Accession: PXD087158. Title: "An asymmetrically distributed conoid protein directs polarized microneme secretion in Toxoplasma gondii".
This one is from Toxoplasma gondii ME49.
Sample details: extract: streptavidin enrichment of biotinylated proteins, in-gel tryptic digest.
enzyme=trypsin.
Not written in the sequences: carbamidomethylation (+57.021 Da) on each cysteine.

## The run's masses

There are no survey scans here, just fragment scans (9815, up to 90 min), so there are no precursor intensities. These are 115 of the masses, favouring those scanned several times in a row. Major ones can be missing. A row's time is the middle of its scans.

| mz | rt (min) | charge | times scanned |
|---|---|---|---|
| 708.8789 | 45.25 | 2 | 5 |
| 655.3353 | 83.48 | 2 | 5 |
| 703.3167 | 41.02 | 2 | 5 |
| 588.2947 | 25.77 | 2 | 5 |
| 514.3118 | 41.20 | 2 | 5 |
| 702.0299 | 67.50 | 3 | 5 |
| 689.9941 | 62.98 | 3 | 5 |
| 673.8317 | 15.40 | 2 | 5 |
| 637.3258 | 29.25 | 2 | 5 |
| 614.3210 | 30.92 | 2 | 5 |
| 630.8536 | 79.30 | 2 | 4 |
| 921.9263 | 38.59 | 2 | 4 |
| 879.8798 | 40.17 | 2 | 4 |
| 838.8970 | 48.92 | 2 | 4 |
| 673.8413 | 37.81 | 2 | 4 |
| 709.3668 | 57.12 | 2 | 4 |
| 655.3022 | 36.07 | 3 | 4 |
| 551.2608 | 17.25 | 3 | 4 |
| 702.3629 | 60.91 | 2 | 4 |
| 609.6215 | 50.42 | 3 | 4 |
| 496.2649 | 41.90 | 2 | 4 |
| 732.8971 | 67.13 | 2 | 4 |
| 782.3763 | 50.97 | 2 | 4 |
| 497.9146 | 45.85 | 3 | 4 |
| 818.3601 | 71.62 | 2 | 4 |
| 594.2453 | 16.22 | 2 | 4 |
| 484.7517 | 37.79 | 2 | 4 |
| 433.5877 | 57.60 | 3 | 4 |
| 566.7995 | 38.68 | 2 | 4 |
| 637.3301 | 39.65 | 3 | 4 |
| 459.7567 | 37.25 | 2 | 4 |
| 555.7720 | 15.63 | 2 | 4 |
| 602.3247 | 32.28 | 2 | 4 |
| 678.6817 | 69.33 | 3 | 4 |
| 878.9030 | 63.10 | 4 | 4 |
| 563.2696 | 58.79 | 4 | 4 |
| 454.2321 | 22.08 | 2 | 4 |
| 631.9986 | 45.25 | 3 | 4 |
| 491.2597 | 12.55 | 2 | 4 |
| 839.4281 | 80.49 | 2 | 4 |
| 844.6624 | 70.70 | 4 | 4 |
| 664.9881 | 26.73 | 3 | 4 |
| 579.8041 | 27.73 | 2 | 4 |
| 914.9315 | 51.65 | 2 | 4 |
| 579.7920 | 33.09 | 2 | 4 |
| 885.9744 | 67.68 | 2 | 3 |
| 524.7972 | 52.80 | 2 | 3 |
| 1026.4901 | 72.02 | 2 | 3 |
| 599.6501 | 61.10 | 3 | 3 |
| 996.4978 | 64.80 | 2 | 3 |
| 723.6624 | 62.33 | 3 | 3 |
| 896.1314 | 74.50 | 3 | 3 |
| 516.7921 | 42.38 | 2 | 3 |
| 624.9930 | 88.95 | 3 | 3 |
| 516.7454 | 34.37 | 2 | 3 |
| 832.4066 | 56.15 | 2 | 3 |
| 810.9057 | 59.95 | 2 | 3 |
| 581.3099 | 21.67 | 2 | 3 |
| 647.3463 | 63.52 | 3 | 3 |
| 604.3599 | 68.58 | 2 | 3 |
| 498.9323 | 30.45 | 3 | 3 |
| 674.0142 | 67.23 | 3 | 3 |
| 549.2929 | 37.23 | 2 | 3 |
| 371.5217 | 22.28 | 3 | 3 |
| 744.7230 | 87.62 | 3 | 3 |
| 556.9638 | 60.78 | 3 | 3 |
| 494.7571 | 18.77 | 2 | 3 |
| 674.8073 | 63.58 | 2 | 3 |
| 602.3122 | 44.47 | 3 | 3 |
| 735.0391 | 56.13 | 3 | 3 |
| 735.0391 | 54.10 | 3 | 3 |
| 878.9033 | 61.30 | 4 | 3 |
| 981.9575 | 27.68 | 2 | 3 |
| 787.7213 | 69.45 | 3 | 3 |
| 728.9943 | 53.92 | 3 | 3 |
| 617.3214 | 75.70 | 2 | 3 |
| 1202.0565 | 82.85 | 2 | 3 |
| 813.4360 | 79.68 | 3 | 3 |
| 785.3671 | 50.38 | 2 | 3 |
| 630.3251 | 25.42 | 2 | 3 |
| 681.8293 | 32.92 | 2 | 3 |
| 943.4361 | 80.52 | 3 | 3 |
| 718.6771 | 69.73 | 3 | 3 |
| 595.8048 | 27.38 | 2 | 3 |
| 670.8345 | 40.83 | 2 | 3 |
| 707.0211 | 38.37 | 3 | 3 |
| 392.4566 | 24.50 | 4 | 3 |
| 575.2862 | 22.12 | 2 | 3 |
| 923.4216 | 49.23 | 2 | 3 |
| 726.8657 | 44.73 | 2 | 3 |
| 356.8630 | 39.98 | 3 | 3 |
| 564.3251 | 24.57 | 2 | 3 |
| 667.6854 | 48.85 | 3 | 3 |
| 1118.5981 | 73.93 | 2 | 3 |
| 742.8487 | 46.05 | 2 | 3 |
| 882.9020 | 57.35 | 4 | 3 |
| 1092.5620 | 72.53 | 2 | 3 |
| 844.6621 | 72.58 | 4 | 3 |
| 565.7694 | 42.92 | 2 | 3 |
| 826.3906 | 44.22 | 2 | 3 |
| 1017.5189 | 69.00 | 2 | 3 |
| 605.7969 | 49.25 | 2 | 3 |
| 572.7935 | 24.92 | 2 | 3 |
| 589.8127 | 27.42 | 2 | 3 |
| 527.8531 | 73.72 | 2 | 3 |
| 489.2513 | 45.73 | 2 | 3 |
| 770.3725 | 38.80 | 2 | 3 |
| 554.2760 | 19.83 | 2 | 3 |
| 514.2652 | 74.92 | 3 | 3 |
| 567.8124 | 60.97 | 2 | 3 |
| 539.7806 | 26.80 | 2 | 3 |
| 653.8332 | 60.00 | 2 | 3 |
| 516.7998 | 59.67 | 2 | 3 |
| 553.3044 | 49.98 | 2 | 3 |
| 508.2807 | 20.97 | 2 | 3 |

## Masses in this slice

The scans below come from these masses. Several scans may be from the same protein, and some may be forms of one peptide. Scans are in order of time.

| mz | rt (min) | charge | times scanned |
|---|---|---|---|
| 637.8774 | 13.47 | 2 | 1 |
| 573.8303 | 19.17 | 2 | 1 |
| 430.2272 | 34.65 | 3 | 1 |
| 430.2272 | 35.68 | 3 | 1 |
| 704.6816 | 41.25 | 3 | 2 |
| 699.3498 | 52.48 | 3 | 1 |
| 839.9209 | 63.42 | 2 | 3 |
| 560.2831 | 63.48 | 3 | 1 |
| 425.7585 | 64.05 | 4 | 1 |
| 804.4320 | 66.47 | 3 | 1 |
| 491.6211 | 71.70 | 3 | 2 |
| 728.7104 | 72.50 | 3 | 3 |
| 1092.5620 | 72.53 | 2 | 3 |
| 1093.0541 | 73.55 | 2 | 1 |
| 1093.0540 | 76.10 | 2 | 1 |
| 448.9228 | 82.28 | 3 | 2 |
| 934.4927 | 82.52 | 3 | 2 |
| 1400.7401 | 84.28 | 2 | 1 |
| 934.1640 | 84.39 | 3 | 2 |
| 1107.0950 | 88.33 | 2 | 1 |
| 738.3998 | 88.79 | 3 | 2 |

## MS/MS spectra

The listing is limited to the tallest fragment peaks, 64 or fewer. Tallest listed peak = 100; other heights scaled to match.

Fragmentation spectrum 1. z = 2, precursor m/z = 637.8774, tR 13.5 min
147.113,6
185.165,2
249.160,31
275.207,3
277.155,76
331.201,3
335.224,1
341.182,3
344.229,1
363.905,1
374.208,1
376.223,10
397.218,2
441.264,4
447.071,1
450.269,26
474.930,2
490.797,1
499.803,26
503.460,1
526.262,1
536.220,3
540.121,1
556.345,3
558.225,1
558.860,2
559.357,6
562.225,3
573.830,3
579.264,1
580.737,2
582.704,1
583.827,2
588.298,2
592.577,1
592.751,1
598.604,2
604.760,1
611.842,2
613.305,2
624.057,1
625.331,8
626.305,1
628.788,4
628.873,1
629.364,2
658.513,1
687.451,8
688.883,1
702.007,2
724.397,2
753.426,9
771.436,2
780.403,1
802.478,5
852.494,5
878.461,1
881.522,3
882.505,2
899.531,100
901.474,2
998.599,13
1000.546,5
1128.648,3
Leading candidate: YLVPDKGQVKK (0.99)
Identified fragments: y1 147.113; a2 249.160; y2 275.207; b2 277.155; PDK internal 341.182; y6^2 344.229; b3 376.223; y8-H2O^2 441.264; y8^2 450.269; y9-H2O^2 490.797; y9^2 499.803; PDKGQ internal 526.262; y10^2 556.345; y5 559.357; b5 588.298; PDKGQV internal 625.331; p-H2O^2 628.873; p-NH3^2 629.364; y6 687.451; y7 802.478; y8-H2O 881.522; y8-NH3 882.505; y8 899.531; b8 901.474; y9 998.599; b9 1000.546; b10 1128.648

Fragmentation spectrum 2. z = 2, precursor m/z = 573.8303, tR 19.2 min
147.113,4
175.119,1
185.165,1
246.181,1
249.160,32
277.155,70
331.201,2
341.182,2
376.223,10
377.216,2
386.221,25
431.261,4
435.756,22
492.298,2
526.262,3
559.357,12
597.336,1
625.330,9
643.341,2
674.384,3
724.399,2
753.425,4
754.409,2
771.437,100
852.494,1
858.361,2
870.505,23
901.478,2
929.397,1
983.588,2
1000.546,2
Compared with scan 1, this peptide measures about 128.09 Da lighter. Recurring here: scan 1's b2, b3, b8, b9 and y1. Moved by the same mass, divided by the ion's charge: scan 1's y5 to 431.261 (y4 here), y6 to 559.357 (y5 here), y7 to 674.384 (y6 here), y8 to 771.437 (y7 here), y8^2 to 386.221 (y7^2 here).
Leading candidate: YLVPDKGQVK (0.99)
Identified fragments: y1 147.113; y2 246.181; a2 249.160; b2 277.155; PDK internal 341.182; b3 376.223; y7-H2O^2 377.216; y7^2 386.221; y4 431.261; y8^2 435.756; y9^2 492.298; PDKGQ internal 526.262; y5 559.357; PDKGQV internal 625.330; y6 674.384; y7-H2O 753.425; y7-NH3 754.409; y7 771.437; y8-H2O 852.494; y8 870.505; b8 901.478; y9 983.588; b9 1000.546

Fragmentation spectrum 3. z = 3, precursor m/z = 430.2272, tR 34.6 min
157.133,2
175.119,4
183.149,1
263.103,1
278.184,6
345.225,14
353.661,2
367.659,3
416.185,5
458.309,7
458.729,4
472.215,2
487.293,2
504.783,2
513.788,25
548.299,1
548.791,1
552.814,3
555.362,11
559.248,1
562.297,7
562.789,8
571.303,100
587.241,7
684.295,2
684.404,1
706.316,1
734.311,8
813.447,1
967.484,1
Leading candidate: FN[Deamidated]GREEPLGLR (0.99)
Identified fragments: y1 175.119; b2 263.103; y5^2 278.184; y3 345.225; b6^2 367.659; b7^2 416.185; y4 458.309; GREE internal 472.215; y9-H2O^2 504.783; y9^2 513.788; y5 555.362; y10-H2O^2 562.297; y10-NH3^2 562.789; y10^2 571.303; y6 684.404; a6 706.316; b6 734.311; y7 813.447

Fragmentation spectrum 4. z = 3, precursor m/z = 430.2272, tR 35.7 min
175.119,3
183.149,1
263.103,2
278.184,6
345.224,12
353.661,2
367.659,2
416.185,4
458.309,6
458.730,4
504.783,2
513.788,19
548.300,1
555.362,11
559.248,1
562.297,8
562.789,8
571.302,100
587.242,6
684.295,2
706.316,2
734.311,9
Same precursor as scan 3. Recurring here: scan 3's b7^2, y1, y3, y4, y5, y5^2, y9^2 and y10^2.
Leading candidate: FN[Deamidated]GREEPLGLR (0.99)
Identified fragments: y1 175.119; b2 263.103; y5^2 278.184; y3 345.224; b6^2 367.659; b7^2 416.185; y4 458.309; y9-H2O^2 504.783; y9^2 513.788; y5 555.362; y10-H2O^2 562.297; y10-NH3^2 562.789; y10^2 571.302; a6 706.316; b6 734.311

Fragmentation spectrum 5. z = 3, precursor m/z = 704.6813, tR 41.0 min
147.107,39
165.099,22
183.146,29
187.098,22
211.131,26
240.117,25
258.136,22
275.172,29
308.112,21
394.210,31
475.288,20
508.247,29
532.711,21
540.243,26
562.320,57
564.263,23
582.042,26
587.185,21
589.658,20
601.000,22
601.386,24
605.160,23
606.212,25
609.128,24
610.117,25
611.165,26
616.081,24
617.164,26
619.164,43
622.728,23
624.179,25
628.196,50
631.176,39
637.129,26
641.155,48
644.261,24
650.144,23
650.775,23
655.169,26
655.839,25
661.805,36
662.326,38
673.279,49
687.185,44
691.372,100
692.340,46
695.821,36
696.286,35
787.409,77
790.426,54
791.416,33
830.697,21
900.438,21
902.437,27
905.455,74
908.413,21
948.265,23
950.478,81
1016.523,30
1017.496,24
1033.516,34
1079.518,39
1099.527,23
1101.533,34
Leading candidate: LRLAM[Oxidation]EGYEQDVESTVQK (0.99)
Identified fragments: y2 275.172; b7^2 394.210; y4 475.288; y5 562.320; b11^2 661.805; b7 787.409; y7 790.426; y8 905.455; b8 950.478; y9 1033.516; b9 1079.518

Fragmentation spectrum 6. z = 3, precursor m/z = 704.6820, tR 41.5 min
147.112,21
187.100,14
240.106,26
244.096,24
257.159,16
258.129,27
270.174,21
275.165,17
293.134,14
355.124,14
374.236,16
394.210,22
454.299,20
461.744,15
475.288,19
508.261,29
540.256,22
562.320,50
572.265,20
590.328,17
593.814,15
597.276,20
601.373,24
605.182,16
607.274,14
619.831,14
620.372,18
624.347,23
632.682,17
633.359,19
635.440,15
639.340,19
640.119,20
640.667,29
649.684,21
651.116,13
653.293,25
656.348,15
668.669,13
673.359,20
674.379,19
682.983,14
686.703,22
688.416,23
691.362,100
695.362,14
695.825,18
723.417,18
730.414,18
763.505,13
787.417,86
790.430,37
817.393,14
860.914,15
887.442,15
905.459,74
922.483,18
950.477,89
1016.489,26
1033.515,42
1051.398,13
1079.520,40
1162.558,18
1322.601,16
The same precursor as scan 5. The peaks in common include scan 5's b7^2, b8, b9, y4, y5, y7, y8 and y9.
Leading candidate: LRLAM[Oxidation]EGYEQDVESTVQK (0.99)
Identified fragments: y1 147.112; y2-H2O 257.159; y3 374.236; b7^2 394.210; y4 475.288; y9-H2O^2 508.261; y5 562.320; b11-NH3^2 653.293; y6 691.362; b7-CH4SO 723.417; b7 787.417; y7 790.430; y8-H2O 887.442; y8 905.459; a8 922.483; b8 950.477; y9-NH3 1016.489; y9 1033.515; b9 1079.520; y10 1162.558; b11 1322.601

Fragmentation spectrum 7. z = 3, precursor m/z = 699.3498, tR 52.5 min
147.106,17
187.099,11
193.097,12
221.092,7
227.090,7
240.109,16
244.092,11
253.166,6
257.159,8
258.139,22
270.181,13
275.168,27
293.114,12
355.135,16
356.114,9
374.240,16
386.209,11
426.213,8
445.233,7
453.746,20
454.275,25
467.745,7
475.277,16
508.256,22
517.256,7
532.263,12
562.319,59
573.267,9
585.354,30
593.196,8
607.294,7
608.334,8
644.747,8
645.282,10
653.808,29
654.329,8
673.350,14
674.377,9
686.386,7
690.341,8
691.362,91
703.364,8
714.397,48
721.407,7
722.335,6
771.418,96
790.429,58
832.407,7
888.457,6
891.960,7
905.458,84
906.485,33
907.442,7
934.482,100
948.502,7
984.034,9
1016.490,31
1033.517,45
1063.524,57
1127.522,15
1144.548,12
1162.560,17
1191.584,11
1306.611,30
Against scan 5, this peptide measures about 15.99 Da lighter. The peaks in common include scan 5's y2, y5, y7, y8 and y9. Shifted by that mass, divided by the ion's charge: that scan's b7 to 771.418, b7^2 to 386.209, b8 to 934.482, b9 to 1063.524, b11^2 to 653.808.
Leading candidate: LRLAMEGYEQDVESTVQK (0.99)
Identified fragments: GY-CO internal 193.097; GY internal 221.092; QD internal 244.092; b2-NH3 253.166; y2-H2O 257.159; y2 275.168; YE internal 293.114; y3 374.240; b7^2 386.209; b8^2 467.745; y9-H2O^2 508.256; b9^2 532.263; y5 562.319; y10-NH3^2 573.267; b5 585.354; b11^2 653.808; y6-H2O 673.350; y6 691.362; b6 714.397; b7 771.418; y7 790.429; y8 905.458; a8 906.485; b8 934.482; y9-NH3 1016.490; y9 1033.517; b9 1063.524; y10-H2O 1144.548; y10 1162.560; b10 1191.584; b11 1306.611

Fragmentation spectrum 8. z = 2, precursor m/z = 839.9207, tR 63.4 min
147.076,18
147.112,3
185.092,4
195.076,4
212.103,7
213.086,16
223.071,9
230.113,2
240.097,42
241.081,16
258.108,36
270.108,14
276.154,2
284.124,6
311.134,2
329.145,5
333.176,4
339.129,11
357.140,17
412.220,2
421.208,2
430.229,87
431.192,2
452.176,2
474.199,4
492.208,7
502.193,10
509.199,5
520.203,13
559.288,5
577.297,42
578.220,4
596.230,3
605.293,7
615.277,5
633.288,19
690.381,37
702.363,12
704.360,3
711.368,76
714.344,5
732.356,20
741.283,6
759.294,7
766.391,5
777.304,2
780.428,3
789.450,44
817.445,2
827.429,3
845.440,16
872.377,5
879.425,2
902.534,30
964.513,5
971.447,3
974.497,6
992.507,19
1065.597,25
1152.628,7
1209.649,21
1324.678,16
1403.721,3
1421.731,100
Leading candidate: EQPDGSYIVLFPGEK (0.99)
Identified fragments: y1 147.112; PD-CO internal 185.092; PD internal 213.086; a2 230.113; b2-H2O 240.097; b2-NH3 241.081; b2 258.108; PDG internal 270.108; y2 276.154; PGE internal 284.124; y3 333.176; PDGS internal 357.140; y4-H2O 412.220; GSYI internal 421.208; y4 430.229; FPGE internal 431.192; b4-H2O 452.176; b5-H2O 509.199; PDGSY internal 520.203; y5-H2O 559.288; y5 577.297; b6-H2O 596.230; PDGSYI internal 633.288; y6 690.381; y13-H2O^2 702.363; y13^2 711.368; b7-H2O 759.294; y14-H2O^2 766.391; b7 777.304; y7 789.450; b8-H2O 872.377; y8 902.534; b9-H2O 971.447; y9 1065.597; y10 1152.628; y11 1209.649; y12 1324.678; y13-H2O 1403.721; y13 1421.731

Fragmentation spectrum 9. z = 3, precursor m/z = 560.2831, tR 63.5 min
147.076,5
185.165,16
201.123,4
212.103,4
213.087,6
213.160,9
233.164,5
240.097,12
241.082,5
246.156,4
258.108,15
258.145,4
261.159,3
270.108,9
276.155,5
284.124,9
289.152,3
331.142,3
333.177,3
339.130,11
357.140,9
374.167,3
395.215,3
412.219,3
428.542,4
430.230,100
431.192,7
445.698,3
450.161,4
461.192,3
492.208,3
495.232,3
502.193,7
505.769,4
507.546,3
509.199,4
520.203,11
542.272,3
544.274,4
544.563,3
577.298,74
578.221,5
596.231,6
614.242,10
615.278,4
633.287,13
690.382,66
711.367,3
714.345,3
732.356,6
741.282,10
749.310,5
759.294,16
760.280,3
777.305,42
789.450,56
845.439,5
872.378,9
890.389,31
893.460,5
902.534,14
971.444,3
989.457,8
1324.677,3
The same neutral mass as scan 8, in a different charge state and at about the same time. The peaks in common include scan 8's y3, y4, y5, y6, y7, y8, y12 and y13^2.
Leading candidate: EQPDGSYIVLFPGEK (0.99)
Identified fragments: IV-CO internal 185.165; PD internal 213.087; IV internal 213.160; LF-CO internal 233.164; b2-H2O 240.097; b2-NH3 241.082; b2 258.108; y2-H2O 258.145; LF internal 261.159; PDG internal 270.108; y2 276.155; PGE internal 284.124; y5^2 289.152; y3 333.177; PDGS internal 357.140; y4-H2O 412.219; y4 430.230; FPGE internal 431.192; b5-H2O 509.199; PDGSY internal 520.203; y5 577.298; b6-H2O 596.231; b6 614.242; PDGSYI internal 633.287; y6 690.382; y13^2 711.367; a7 749.310; b7-H2O 759.294; b7-NH3 760.280; b7 777.305; y7 789.450; b8-H2O 872.378; b8 890.389; y8 902.534; b9-H2O 971.444; b9 989.457; y12 1324.677

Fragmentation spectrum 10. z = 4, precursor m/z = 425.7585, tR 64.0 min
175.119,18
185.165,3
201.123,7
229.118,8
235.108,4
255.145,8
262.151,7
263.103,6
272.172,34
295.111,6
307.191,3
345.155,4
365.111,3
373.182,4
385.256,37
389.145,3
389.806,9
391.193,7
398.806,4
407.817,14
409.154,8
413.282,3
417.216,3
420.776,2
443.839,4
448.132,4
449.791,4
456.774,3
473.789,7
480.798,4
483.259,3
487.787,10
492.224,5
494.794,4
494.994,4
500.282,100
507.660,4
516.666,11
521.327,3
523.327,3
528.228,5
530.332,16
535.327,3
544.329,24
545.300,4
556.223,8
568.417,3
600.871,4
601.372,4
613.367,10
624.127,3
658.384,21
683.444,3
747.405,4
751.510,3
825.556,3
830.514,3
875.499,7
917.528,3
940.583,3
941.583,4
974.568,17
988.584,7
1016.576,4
Leading candidate: VKKIVDFSGLLDLPR (0.99)
Identified fragments: y1 175.119; LD-CO internal 201.123; LD internal 229.118; FS internal 235.108; y2-NH3 255.145; DF internal 263.103; y2 272.172; y3 385.256; y4-NH3 483.259; b9^2 487.787; y4 500.282; b10-H2O^2 535.327; b10^2 544.329; b5 568.417; b11^2 600.871; b11^2 M+1 601.372; y5 613.367; b12^2 658.384; b6 683.444; b7 830.514; b9 974.568

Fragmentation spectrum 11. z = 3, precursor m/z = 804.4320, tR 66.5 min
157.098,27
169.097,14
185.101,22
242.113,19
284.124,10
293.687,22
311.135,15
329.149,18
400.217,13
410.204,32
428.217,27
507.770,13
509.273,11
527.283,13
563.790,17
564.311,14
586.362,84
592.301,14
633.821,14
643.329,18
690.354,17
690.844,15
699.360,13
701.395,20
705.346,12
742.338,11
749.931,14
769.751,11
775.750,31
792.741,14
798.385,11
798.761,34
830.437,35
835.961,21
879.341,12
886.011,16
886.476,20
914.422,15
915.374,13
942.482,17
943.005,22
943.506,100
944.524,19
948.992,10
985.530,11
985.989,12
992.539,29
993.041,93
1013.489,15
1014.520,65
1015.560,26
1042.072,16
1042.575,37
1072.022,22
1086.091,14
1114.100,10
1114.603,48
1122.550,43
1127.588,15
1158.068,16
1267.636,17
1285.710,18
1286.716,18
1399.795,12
Leading candidate: SPGSVVNTGDVLGTLALEDPSRVK (0.99)
Identified fragments: a2 157.098; b3 242.113; y5^2 293.687; b4-H2O 311.135; b4 329.149; a5 400.217; b5-H2O 410.204; b5 428.217; b6-H2O 509.273; b6 527.283; y5 586.362; y6 701.395; p-NH3^3 798.761; y7 830.437; b10 914.422; y18^2 943.005; y19^2 992.539; b11 1013.489; y20^2 1042.072; y20^2 M+1 1042.575; y22^2 1114.100; y12 1285.710; y12 M+1 1286.716

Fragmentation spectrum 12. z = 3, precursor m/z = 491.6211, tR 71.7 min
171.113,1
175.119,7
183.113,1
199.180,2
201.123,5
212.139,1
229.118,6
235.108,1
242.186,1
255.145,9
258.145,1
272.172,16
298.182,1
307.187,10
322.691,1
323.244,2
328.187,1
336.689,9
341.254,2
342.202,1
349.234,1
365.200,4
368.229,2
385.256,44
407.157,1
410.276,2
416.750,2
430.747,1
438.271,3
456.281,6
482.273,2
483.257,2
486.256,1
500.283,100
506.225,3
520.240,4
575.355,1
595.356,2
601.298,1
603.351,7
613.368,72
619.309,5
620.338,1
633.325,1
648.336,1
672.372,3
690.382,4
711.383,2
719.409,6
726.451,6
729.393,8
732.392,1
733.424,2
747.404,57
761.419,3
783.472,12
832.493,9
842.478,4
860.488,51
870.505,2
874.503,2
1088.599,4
Against scan 10, this peptide measures about 227.16 Da lighter. Recurring here: scan 10's y1, y2, y3, y4 and y5. Moved by the same mass, divided by the ion's charge: scan 10's b5 to 341.254 (b3 here), b6 to 456.281 (b4 here), b7 to 603.351 (b5 here), b9 to 747.404 (b7 here), b10^2 to 430.747 (b8^2 here).
Leading candidate: KIVDFSGLLDLPR (0.99)
Identified fragments: GL internal 171.113; y1 175.119; LD-CO internal 201.123; LD internal 229.118; FS internal 235.108; b2 242.186; y2-NH3 255.145; SGL internal 258.145; y2 272.172; y5-H2O^2 298.182; y5^2 307.187; b3-H2O 323.244; IVD internal 328.187; b6-H2O^2 336.689; b3 341.254; LLD internal 342.202; b7-H2O^2 365.200; y3-NH3 368.229; y3 385.256; DFSG internal 407.157; b8^2 430.747; b4-H2O 438.271; b4 456.281; y4-H2O 482.273; y4-NH3 483.257; y4 500.283; a5 575.355; y5-H2O 595.356; b5 603.351; y5 613.368; b6-H2O 672.372; b6 690.382; a7 719.409; y6 726.451; b7-H2O 729.393; b7 747.404; y7 783.472; a8 832.493; b8-H2O 842.478; b8 860.488; y8 870.505; b10 1088.599

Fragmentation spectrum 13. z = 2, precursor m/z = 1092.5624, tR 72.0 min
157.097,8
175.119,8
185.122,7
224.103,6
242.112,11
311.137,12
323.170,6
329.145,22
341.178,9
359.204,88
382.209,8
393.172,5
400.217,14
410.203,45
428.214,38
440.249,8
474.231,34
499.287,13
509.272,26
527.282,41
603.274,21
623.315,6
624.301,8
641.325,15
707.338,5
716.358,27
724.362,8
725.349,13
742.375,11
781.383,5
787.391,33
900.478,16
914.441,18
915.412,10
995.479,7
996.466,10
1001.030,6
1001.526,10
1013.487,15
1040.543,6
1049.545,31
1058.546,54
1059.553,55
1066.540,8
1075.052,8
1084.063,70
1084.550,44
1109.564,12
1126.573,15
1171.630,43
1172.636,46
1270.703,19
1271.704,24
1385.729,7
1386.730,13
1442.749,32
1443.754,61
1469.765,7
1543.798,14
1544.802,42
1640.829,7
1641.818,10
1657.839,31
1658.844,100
Compared with scan 11, the neutral mass is about 227.16 Da lighter. The peaks in common include that scan's b3, b4, b5, b6 and b11. Shifted by that mass: scan 11's y5 to 359.204 (y3 here), y6 to 474.231 (y4 here), y7 to 603.274 (y5 here), y12 to 1058.546 (y10 here).
Leading candidate: SPGSVVNTGDVLGTLALEDPSR (0.99)
Identified fragments: a2 157.097; y1 175.119; b3-H2O 224.103; b3 242.112; b4-H2O 311.137; b4 329.145; y3 359.204; a5 400.217; b5-H2O 410.203; b5 428.214; PGSVV internal 440.249; y4 474.231; a6 499.287; b6-H2O 509.272; b6 527.282; y5 603.274; b7-H2O 623.315; b7-NH3 624.301; b7 641.325; y6 716.358; b8-H2O 724.362; b8-NH3 725.349; b8 742.375; b9-H2O 781.383; y7 787.391; y8 900.478; b11-H2O 995.479; b11-NH3 996.466; y9 1001.526; b11 1013.487; y10-H2O 1040.543; y10 1058.546; y10 M+1 1059.553; b12 1126.573; y11 1171.630; y11 M+1 1172.636; y12 1270.703; y12 M+1 1271.704; y13 1385.729; y14 1442.749; y15 1543.798; y16 1657.839

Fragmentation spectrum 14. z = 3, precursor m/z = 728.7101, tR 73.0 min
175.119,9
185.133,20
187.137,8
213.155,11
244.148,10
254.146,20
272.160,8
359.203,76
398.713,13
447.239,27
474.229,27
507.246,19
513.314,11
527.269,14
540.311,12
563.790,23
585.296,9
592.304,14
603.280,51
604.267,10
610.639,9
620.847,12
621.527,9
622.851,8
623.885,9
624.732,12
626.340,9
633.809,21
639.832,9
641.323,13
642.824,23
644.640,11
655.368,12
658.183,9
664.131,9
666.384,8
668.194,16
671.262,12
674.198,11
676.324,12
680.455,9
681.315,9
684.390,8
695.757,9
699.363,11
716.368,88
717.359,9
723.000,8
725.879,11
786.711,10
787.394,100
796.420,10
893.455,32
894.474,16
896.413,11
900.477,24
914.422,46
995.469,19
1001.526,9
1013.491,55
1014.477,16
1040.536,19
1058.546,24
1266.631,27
The same neutral mass as scan 13, at another charge. Recurring here: that scan's b11, y1, y3, y4, y7, y8, y9 and y10.
Leading candidate: SPGSVVNTGDVLGTLALEDPSR (0.98)
Identified fragments: y1 175.119; LGT internal 272.160; y3 359.203; y4 474.229; b7 641.323; y7 787.394; b10-H2O 896.413; y8 900.477; b10 914.422; b11-H2O 995.469; y9 1001.526; b11 1013.491; y10-H2O 1040.536; y10 1058.546; b14-H2O 1266.631

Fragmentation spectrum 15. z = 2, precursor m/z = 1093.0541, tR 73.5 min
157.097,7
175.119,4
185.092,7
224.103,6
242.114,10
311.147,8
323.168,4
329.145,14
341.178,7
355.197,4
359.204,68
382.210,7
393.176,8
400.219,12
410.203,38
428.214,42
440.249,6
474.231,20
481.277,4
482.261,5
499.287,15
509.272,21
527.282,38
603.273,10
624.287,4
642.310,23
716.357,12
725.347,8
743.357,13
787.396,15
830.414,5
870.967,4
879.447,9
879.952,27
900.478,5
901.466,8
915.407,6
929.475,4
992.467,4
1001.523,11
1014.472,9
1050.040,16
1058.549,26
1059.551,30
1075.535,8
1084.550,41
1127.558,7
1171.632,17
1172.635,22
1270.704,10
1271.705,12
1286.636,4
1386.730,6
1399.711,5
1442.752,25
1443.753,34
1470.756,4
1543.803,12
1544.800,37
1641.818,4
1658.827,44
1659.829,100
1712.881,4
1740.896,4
Relative to scan 13, this peptide measures about 0.98 Da heavier. Recurring here: that scan's y7, y8, y9, y10, y11, y12, y14 and y15. Shifted by that mass: scan 13's b7 to 642.310, b8 to 743.357, b11 to 1014.472, b12 to 1127.558, y16 to 1658.827.
Leading candidate: SPGSVVN[Deamidated]TGDVLGTLALEDPSR (0.98)
Identified fragments: a2 157.097; y1 175.119; b2 185.092; b3-H2O 224.103; b3 242.114; b4 329.145; y3 359.204; a5 400.219; b5-H2O 410.203; b5 428.214; PGSVV internal 440.249; y4 474.231; a6 499.287; b6-H2O 509.272; b6 527.282; y5 603.273; b7 642.310; y6 716.357; b8-H2O 725.347; b8 743.357; y7 787.396; y17^2 879.447; y8 900.478; b10 915.407; y9 1001.523; b11 1014.472; y10 1058.549; y10 M+1 1059.551; b12 1127.558; y11 1171.632; y11 M+1 1172.635; y12 1270.704; y12 M+1 1271.705; y14 1442.752; y14 M+1 1443.753; y15 1543.803; y16 1658.827

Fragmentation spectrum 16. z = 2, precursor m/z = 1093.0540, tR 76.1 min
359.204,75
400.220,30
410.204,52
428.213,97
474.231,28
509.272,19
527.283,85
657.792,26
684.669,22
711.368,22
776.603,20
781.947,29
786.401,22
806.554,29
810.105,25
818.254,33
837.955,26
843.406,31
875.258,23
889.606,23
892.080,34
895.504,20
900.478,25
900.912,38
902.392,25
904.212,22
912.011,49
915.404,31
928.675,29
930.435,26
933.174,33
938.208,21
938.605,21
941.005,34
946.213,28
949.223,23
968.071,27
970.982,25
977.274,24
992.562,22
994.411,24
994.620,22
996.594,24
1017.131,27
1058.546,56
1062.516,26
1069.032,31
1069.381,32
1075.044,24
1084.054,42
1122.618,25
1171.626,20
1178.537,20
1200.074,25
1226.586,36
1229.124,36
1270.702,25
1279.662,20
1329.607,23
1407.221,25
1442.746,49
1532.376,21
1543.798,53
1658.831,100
The same precursor as scan 15, but 3 min later. The peaks in common include scan 15's y4, y8, y10, y11, y12, y14, y15 and y16.
Leading candidate: SPGSVVN[Deamidated]TGDVLGTLALEDPSR (0.90)
Identified fragments: y3 359.204; a5 400.220; b5-H2O 410.204; b5 428.213; y4 474.231; b6-H2O 509.272; b6 527.283; y8 900.478; b10 915.404; y10 1058.546; p-H2O^2 1084.054; y11 1171.626; y12 1270.702; y14 1442.746; y15 1543.798; y16 1658.831

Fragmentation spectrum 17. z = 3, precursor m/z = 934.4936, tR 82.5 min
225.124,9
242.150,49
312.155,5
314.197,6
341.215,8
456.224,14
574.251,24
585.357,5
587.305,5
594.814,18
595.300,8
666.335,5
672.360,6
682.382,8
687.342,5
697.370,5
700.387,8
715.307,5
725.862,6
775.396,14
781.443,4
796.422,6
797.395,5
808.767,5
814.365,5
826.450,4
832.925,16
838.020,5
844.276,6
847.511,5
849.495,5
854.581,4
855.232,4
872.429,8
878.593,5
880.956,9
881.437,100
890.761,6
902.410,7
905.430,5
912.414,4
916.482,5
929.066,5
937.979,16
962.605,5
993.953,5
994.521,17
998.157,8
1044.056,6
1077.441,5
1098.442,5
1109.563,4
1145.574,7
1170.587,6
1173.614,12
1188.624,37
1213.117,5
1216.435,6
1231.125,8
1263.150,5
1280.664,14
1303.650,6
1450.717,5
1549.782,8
Leading candidate: LQVDGTTVLLPN[Deamidated]VFDPSELRSDVTGK (0.90)
Identified fragments: b2-NH3 225.124; b2 242.150; PN[Deamidated]V internal 312.155; b3 341.215; PN[Deamidated]VFD internal 574.251; y11^2 594.814; y13^2 725.862; y14^2 775.396; b8-H2O 796.422; y16-H2O^2 872.429; y16^2 881.437; y17^2 937.979; y18^2 994.521; y19^2 1044.056; y22^2 1173.614; y11 1188.624; y23^2 1231.125; y24^2 1280.664; y12 1303.650; y13 1450.717; y14 1549.782

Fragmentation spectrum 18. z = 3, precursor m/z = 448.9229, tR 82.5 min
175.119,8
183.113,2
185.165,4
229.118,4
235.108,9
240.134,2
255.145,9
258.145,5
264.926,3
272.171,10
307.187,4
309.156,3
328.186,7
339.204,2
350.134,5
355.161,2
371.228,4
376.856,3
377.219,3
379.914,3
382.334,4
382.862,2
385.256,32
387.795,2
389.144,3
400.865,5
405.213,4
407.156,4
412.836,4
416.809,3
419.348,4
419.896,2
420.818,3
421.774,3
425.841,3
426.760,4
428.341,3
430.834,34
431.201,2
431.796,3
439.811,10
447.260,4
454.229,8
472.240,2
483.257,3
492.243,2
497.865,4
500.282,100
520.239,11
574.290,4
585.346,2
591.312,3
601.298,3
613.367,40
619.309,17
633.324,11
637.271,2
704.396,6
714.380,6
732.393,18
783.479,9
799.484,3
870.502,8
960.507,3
Against scan 12, this peptide measures about 128.09 Da lighter. Shared peaks include that scan's y1, y2, y3, y4, y5, y5^2, y7 and y8. Moved by the same mass: that scan's b4 to 328.186 (b3 here), b7 to 619.309 (b6 here), b8 to 732.393 (b7 here), b10 to 960.507 (b9 here).
Leading candidate: IVDFSGLLDLPR (0.99)
Identified fragments: y1 175.119; a2 185.165; LD internal 229.118; FS internal 235.108; SGL-H2O internal 240.134; y2-NH3 255.145; SGL internal 258.145; y2 272.171; y5^2 307.187; b3 328.186; DFS internal 350.134; SGLL internal 371.228; y3 385.256; FSGL internal 405.213; DFSG internal 407.156; y4-NH3 483.257; y4 500.282; a6 591.312; b6-H2O 601.298; y5 613.367; b6 619.309; a7 704.396; b7-H2O 714.380; b7 732.393; y7 783.479; y8 870.502; b9 960.507

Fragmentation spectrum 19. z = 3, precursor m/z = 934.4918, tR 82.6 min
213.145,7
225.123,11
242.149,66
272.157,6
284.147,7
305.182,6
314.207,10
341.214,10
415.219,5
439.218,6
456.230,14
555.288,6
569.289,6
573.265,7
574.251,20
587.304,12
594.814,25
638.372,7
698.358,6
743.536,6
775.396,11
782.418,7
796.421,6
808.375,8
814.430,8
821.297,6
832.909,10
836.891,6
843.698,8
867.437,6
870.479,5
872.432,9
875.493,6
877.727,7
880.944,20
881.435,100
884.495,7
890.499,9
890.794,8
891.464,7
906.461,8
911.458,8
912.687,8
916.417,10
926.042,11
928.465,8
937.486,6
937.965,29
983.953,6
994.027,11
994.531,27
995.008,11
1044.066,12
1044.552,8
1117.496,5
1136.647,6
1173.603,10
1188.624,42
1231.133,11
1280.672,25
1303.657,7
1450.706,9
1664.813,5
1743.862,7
The same precursor as scan 17 and at about the same time. Recurring here: scan 17's y14^2, y16^2, y17^2, y18^2, y19^2, y22^2, y23^2 and y24^2.
Leading candidate: LQVDGTTVLLPN[Deamidated]VFDPSELRSDVTGK (0.99)
Identified fragments: b2-NH3 225.123; b2 242.149; y3 305.182; TVL internal 314.207; b3 341.214; b4-NH3 439.218; PN[Deamidated]VFD internal 574.251; y11^2 594.814; y14^2 775.396; b8-H2O 796.421; b8 814.430; y15^2 832.909; y16-H2O^2 872.432; y8 875.493; y16^2 881.435; y17^2 937.965; y18^2 994.531; y19^2 1044.066; y22^2 1173.603; y11 1188.624; y23^2 1231.133; y24^2 1280.672; y12 1303.657; y13 1450.706; y15 1664.813; y16-H2O 1743.862

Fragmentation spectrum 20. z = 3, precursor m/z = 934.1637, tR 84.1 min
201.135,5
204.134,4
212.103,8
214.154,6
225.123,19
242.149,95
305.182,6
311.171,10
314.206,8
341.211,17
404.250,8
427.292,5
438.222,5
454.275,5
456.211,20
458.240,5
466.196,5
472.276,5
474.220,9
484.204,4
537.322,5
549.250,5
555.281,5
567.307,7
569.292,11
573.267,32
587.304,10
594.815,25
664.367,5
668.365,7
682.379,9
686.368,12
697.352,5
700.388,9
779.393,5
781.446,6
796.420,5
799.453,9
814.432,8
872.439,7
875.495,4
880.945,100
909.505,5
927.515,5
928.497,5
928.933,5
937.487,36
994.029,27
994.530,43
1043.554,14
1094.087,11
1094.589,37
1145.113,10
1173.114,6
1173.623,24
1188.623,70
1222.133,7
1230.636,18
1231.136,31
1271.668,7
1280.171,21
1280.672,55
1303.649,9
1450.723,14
Relative to scan 19, the neutral mass is about 0.98 Da lighter. Shared peaks include scan 19's b2, b8, y3, y8, y11, y11^2, y12 and y13. Moved by the same mass, divided by the ion's charge: that scan's y16^2 to 880.945, y17^2 to 937.487, y18^2 to 994.029, y19^2 to 1043.554, y22^2 to 1173.114.
Leading candidate: LQVDGTTVLLPNVFDPSELRSDVTGK (0.99)
Identified fragments: y2 204.134; PN internal 212.103; a2 214.154; b2-NH3 225.123; b2 242.149; y3 305.182; PNV internal 311.171; TVL internal 314.206; y4 404.250; TVLL internal 427.292; PNVF internal 458.240; PNVFD internal 573.267; y11^2 594.815; b7-H2O 697.352; b8-H2O 796.420; b8 814.432; y16-NH3^2 872.439; y8 875.495; y16^2 880.945; b9-H2O 909.505; b9 927.515; y17^2 937.487; y18^2 994.029; y18^2 M+1 994.530; y19^2 1043.554; y20^2 1094.087; y22^2 1173.114; y11 1188.623; y23-NH3^2 1222.133; y23^2 1230.636; y23^2 M+1 1231.136; y24^2 1280.171; y24^2 M+1 1280.672; y12 1303.649; y13 1450.723

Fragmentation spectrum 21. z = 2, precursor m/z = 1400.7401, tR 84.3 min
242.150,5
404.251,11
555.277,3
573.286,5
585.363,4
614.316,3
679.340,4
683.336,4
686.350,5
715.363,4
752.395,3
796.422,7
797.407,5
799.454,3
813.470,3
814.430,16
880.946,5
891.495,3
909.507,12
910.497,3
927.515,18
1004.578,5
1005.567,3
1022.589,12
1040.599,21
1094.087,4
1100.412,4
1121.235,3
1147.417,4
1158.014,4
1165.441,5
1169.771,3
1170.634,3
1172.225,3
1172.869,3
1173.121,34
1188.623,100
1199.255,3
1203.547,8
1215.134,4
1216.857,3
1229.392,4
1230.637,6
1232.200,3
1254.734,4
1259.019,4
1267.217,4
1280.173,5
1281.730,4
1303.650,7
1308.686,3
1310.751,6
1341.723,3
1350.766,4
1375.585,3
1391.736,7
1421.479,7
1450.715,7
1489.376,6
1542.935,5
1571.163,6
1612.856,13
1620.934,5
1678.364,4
Same neutral mass as scan 20, at another charge and at about the same time. The peaks in common include scan 20's y11, y12, y13, y16^2, y20^2, y22^2, y23^2 and y24^2.
Leading candidate: LQVDGTTVLLPNVFDPSELRSDVTGK (0.90)
Identified fragments: b2 242.150; y4 404.251; b6 614.316; b7 715.363; b8-H2O 796.422; b8-NH3 797.407; b8 814.430; y16^2 880.946; b9-H2O 909.507; b9-NH3 910.497; b9 927.515; b10-H2O 1022.589; b10 1040.599; y20^2 1094.087; y22^2 1173.121; y11 1188.623; y23^2 1230.637; y24^2 1280.173; y12 1303.650; b13 1350.766; p-H2O^2 1391.736; y13 1450.715; b15 1612.856

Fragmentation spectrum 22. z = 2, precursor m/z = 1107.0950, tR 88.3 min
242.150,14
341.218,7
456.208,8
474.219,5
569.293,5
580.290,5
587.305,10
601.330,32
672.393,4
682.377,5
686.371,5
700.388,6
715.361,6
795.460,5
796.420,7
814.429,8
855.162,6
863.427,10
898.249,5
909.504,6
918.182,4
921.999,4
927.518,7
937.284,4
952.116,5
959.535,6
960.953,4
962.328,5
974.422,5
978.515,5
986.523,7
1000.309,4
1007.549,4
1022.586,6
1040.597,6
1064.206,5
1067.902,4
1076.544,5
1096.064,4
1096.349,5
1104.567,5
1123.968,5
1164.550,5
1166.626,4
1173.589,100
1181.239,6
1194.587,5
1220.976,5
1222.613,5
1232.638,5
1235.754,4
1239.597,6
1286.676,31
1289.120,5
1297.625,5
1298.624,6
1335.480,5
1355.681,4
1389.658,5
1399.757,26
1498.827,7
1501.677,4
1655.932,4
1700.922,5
Compared with scan 21, the neutral mass is about 587.29 Da lighter. Recurring here: scan 21's b2, b7, b8, b9 and b10. Moved by the same mass, divided by the ion's charge: that scan's y11 to 601.330 (y5 here), y13 to 863.427 (y7 here), y24^2 to 986.523 (y18^2 here).
Leading candidate: LQVDGTTVLLPNVFDPSELR (0.99)
Identified fragments: b2 242.150; b3 341.218; y5 601.330; y12^2 700.388; b7 715.361; b8-H2O 796.420; b8 814.429; y7 863.427; b9-H2O 909.504; b9 927.518; y18^2 986.523; b10-H2O 1022.586; b10 1040.597; y9 1076.544; y10 1173.589; y11 1286.676; y12 1399.757; y13 1498.827; y15 1700.922

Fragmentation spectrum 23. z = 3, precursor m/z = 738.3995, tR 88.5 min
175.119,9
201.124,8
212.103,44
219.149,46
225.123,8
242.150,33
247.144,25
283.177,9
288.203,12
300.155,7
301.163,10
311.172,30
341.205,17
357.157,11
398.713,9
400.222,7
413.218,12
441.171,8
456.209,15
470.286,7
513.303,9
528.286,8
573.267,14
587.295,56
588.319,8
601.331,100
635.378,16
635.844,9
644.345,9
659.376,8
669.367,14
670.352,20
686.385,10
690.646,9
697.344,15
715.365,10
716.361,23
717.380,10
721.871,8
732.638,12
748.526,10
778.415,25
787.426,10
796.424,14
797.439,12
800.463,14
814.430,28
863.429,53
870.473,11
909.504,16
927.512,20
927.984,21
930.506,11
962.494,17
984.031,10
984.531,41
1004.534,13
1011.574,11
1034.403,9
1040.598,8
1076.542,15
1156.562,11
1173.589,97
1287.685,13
Same neutral mass as scan 22, in a different charge state and at about the same time. Shared peaks include scan 22's b7, b8, b9, b10, y5, y7, y9 and y10.
Leading candidate: LQVDGTTVLLPNVFDPSELR (0.99)
Identified fragments: y1 175.119; TV internal 201.124; PN internal 212.103; VF-CO internal 219.149; b2-NH3 225.123; b2 242.150; VF internal 247.144; y2 288.203; PNV internal 311.172; y3-NH3 400.222; PNVFD internal 573.267; y10^2 587.295; y5 601.331; b7 715.365; y6 716.361; b8-H2O 796.424; b8 814.430; y7 863.429; y16-H2O^2 870.473; b9-H2O 909.504; b9 927.512; y17-H2O^2 927.984; y8 962.494; b10 1040.598; y9 1076.542; y10-NH3 1156.562; y10 1173.589

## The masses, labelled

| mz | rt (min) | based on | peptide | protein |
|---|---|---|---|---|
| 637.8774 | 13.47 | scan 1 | YLVPDKGQVKK | Acetyl-CoA carboxylase ACC1 (A0A7J6KFZ0) |
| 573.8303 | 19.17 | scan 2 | YLVPDKGQVK | Acetyl-CoA carboxylase ACC1 (A0A7J6KFZ0) |
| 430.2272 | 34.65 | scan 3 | FN[Deamidated]GREEPLGLR | Acetyl-CoA carboxylase ACC1 (A0A7J6KFZ0) |
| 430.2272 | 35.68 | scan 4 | FN[Deamidated]GREEPLGLR | Acetyl-CoA carboxylase ACC1 (A0A7J6KFZ0) |
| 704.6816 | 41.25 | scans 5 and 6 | LRLAM[Oxidation]EGYEQDVESTVQK | Acetyl-CoA carboxylase ACC1 (A0A7J6KFZ0) |
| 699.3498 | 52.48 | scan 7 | LRLAMEGYEQDVESTVQK | Acetyl-CoA carboxylase ACC1 (A0A7J6KFZ0) |
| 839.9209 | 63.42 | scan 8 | EQPDGSYIVLFPGEK | Acetyl-CoA carboxylase ACC1 (A0A7J6KFZ0) |
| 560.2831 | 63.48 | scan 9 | EQPDGSYIVLFPGEK | Acetyl-CoA carboxylase ACC1 (A0A7J6KFZ0) |
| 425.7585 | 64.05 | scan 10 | VKKIVDFSGLLDLPR | Acetyl-CoA carboxylase ACC1 (A0A7J6KFZ0) |
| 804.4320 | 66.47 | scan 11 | SPGSVVNTGDVLGTLALEDPSRVK | Acetyl-CoA carboxylase ACC1 (A0A7J6KFZ0) |
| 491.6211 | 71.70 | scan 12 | KIVDFSGLLDLPR | Acetyl-CoA carboxylase ACC1 (A0A7J6KFZ0) |
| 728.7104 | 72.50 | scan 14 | SPGSVVNTGDVLGTLALEDPSR | Acetyl-CoA carboxylase ACC1 (A0A7J6KFZ0) |
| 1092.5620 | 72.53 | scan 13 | SPGSVVNTGDVLGTLALEDPSR | Acetyl-CoA carboxylase ACC1 (A0A7J6KFZ0) |
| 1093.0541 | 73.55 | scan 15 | SPGSVVN[Deamidated]TGDVLGTLALEDPSR | Acetyl-CoA carboxylase ACC1 (A0A7J6KFZ0) |
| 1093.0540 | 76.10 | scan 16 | SPGSVVN[Deamidated]TGDVLGTLALEDPSR | Acetyl-CoA carboxylase ACC1 (A0A7J6KFZ0) |
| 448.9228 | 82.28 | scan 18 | IVDFSGLLDLPR | Acetyl-CoA carboxylase ACC1 (A0A7J6KFZ0) |
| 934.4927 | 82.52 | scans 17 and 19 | LQVDGTTVLLPN[Deamidated]VFDPSELRSDVTGK | Acetyl-CoA carboxylase ACC1 (A0A7J6KFZ0) |
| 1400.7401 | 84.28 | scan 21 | LQVDGTTVLLPNVFDPSELRSDVTGK | Acetyl-CoA carboxylase ACC1 (A0A7J6KFZ0) |
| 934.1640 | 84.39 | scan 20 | LQVDGTTVLLPNVFDPSELRSDVTGK | Acetyl-CoA carboxylase ACC1 (A0A7J6KFZ0) |
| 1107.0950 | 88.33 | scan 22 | LQVDGTTVLLPNVFDPSELR | Acetyl-CoA carboxylase ACC1 (A0A7J6KFZ0) |
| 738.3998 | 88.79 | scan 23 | LQVDGTTVLLPNVFDPSELR | Acetyl-CoA carboxylase ACC1 (A0A7J6KFZ0) |

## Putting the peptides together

- Scans 1, 2, 3, 4, 5, 6, 7, 8, 9, 10, 11, 12, 13, 14, 15, 16, 17, 18, 19, 20, 21, 22 and 23: 12 peptides of Acetyl-CoA carboxylase ACC1 (TGRH88_000360, A0A7J6KFZ0). These scans cover residues 914-928, 932-968, 972-982, 1011-1047 and 1082-1099 of its 2600 residues.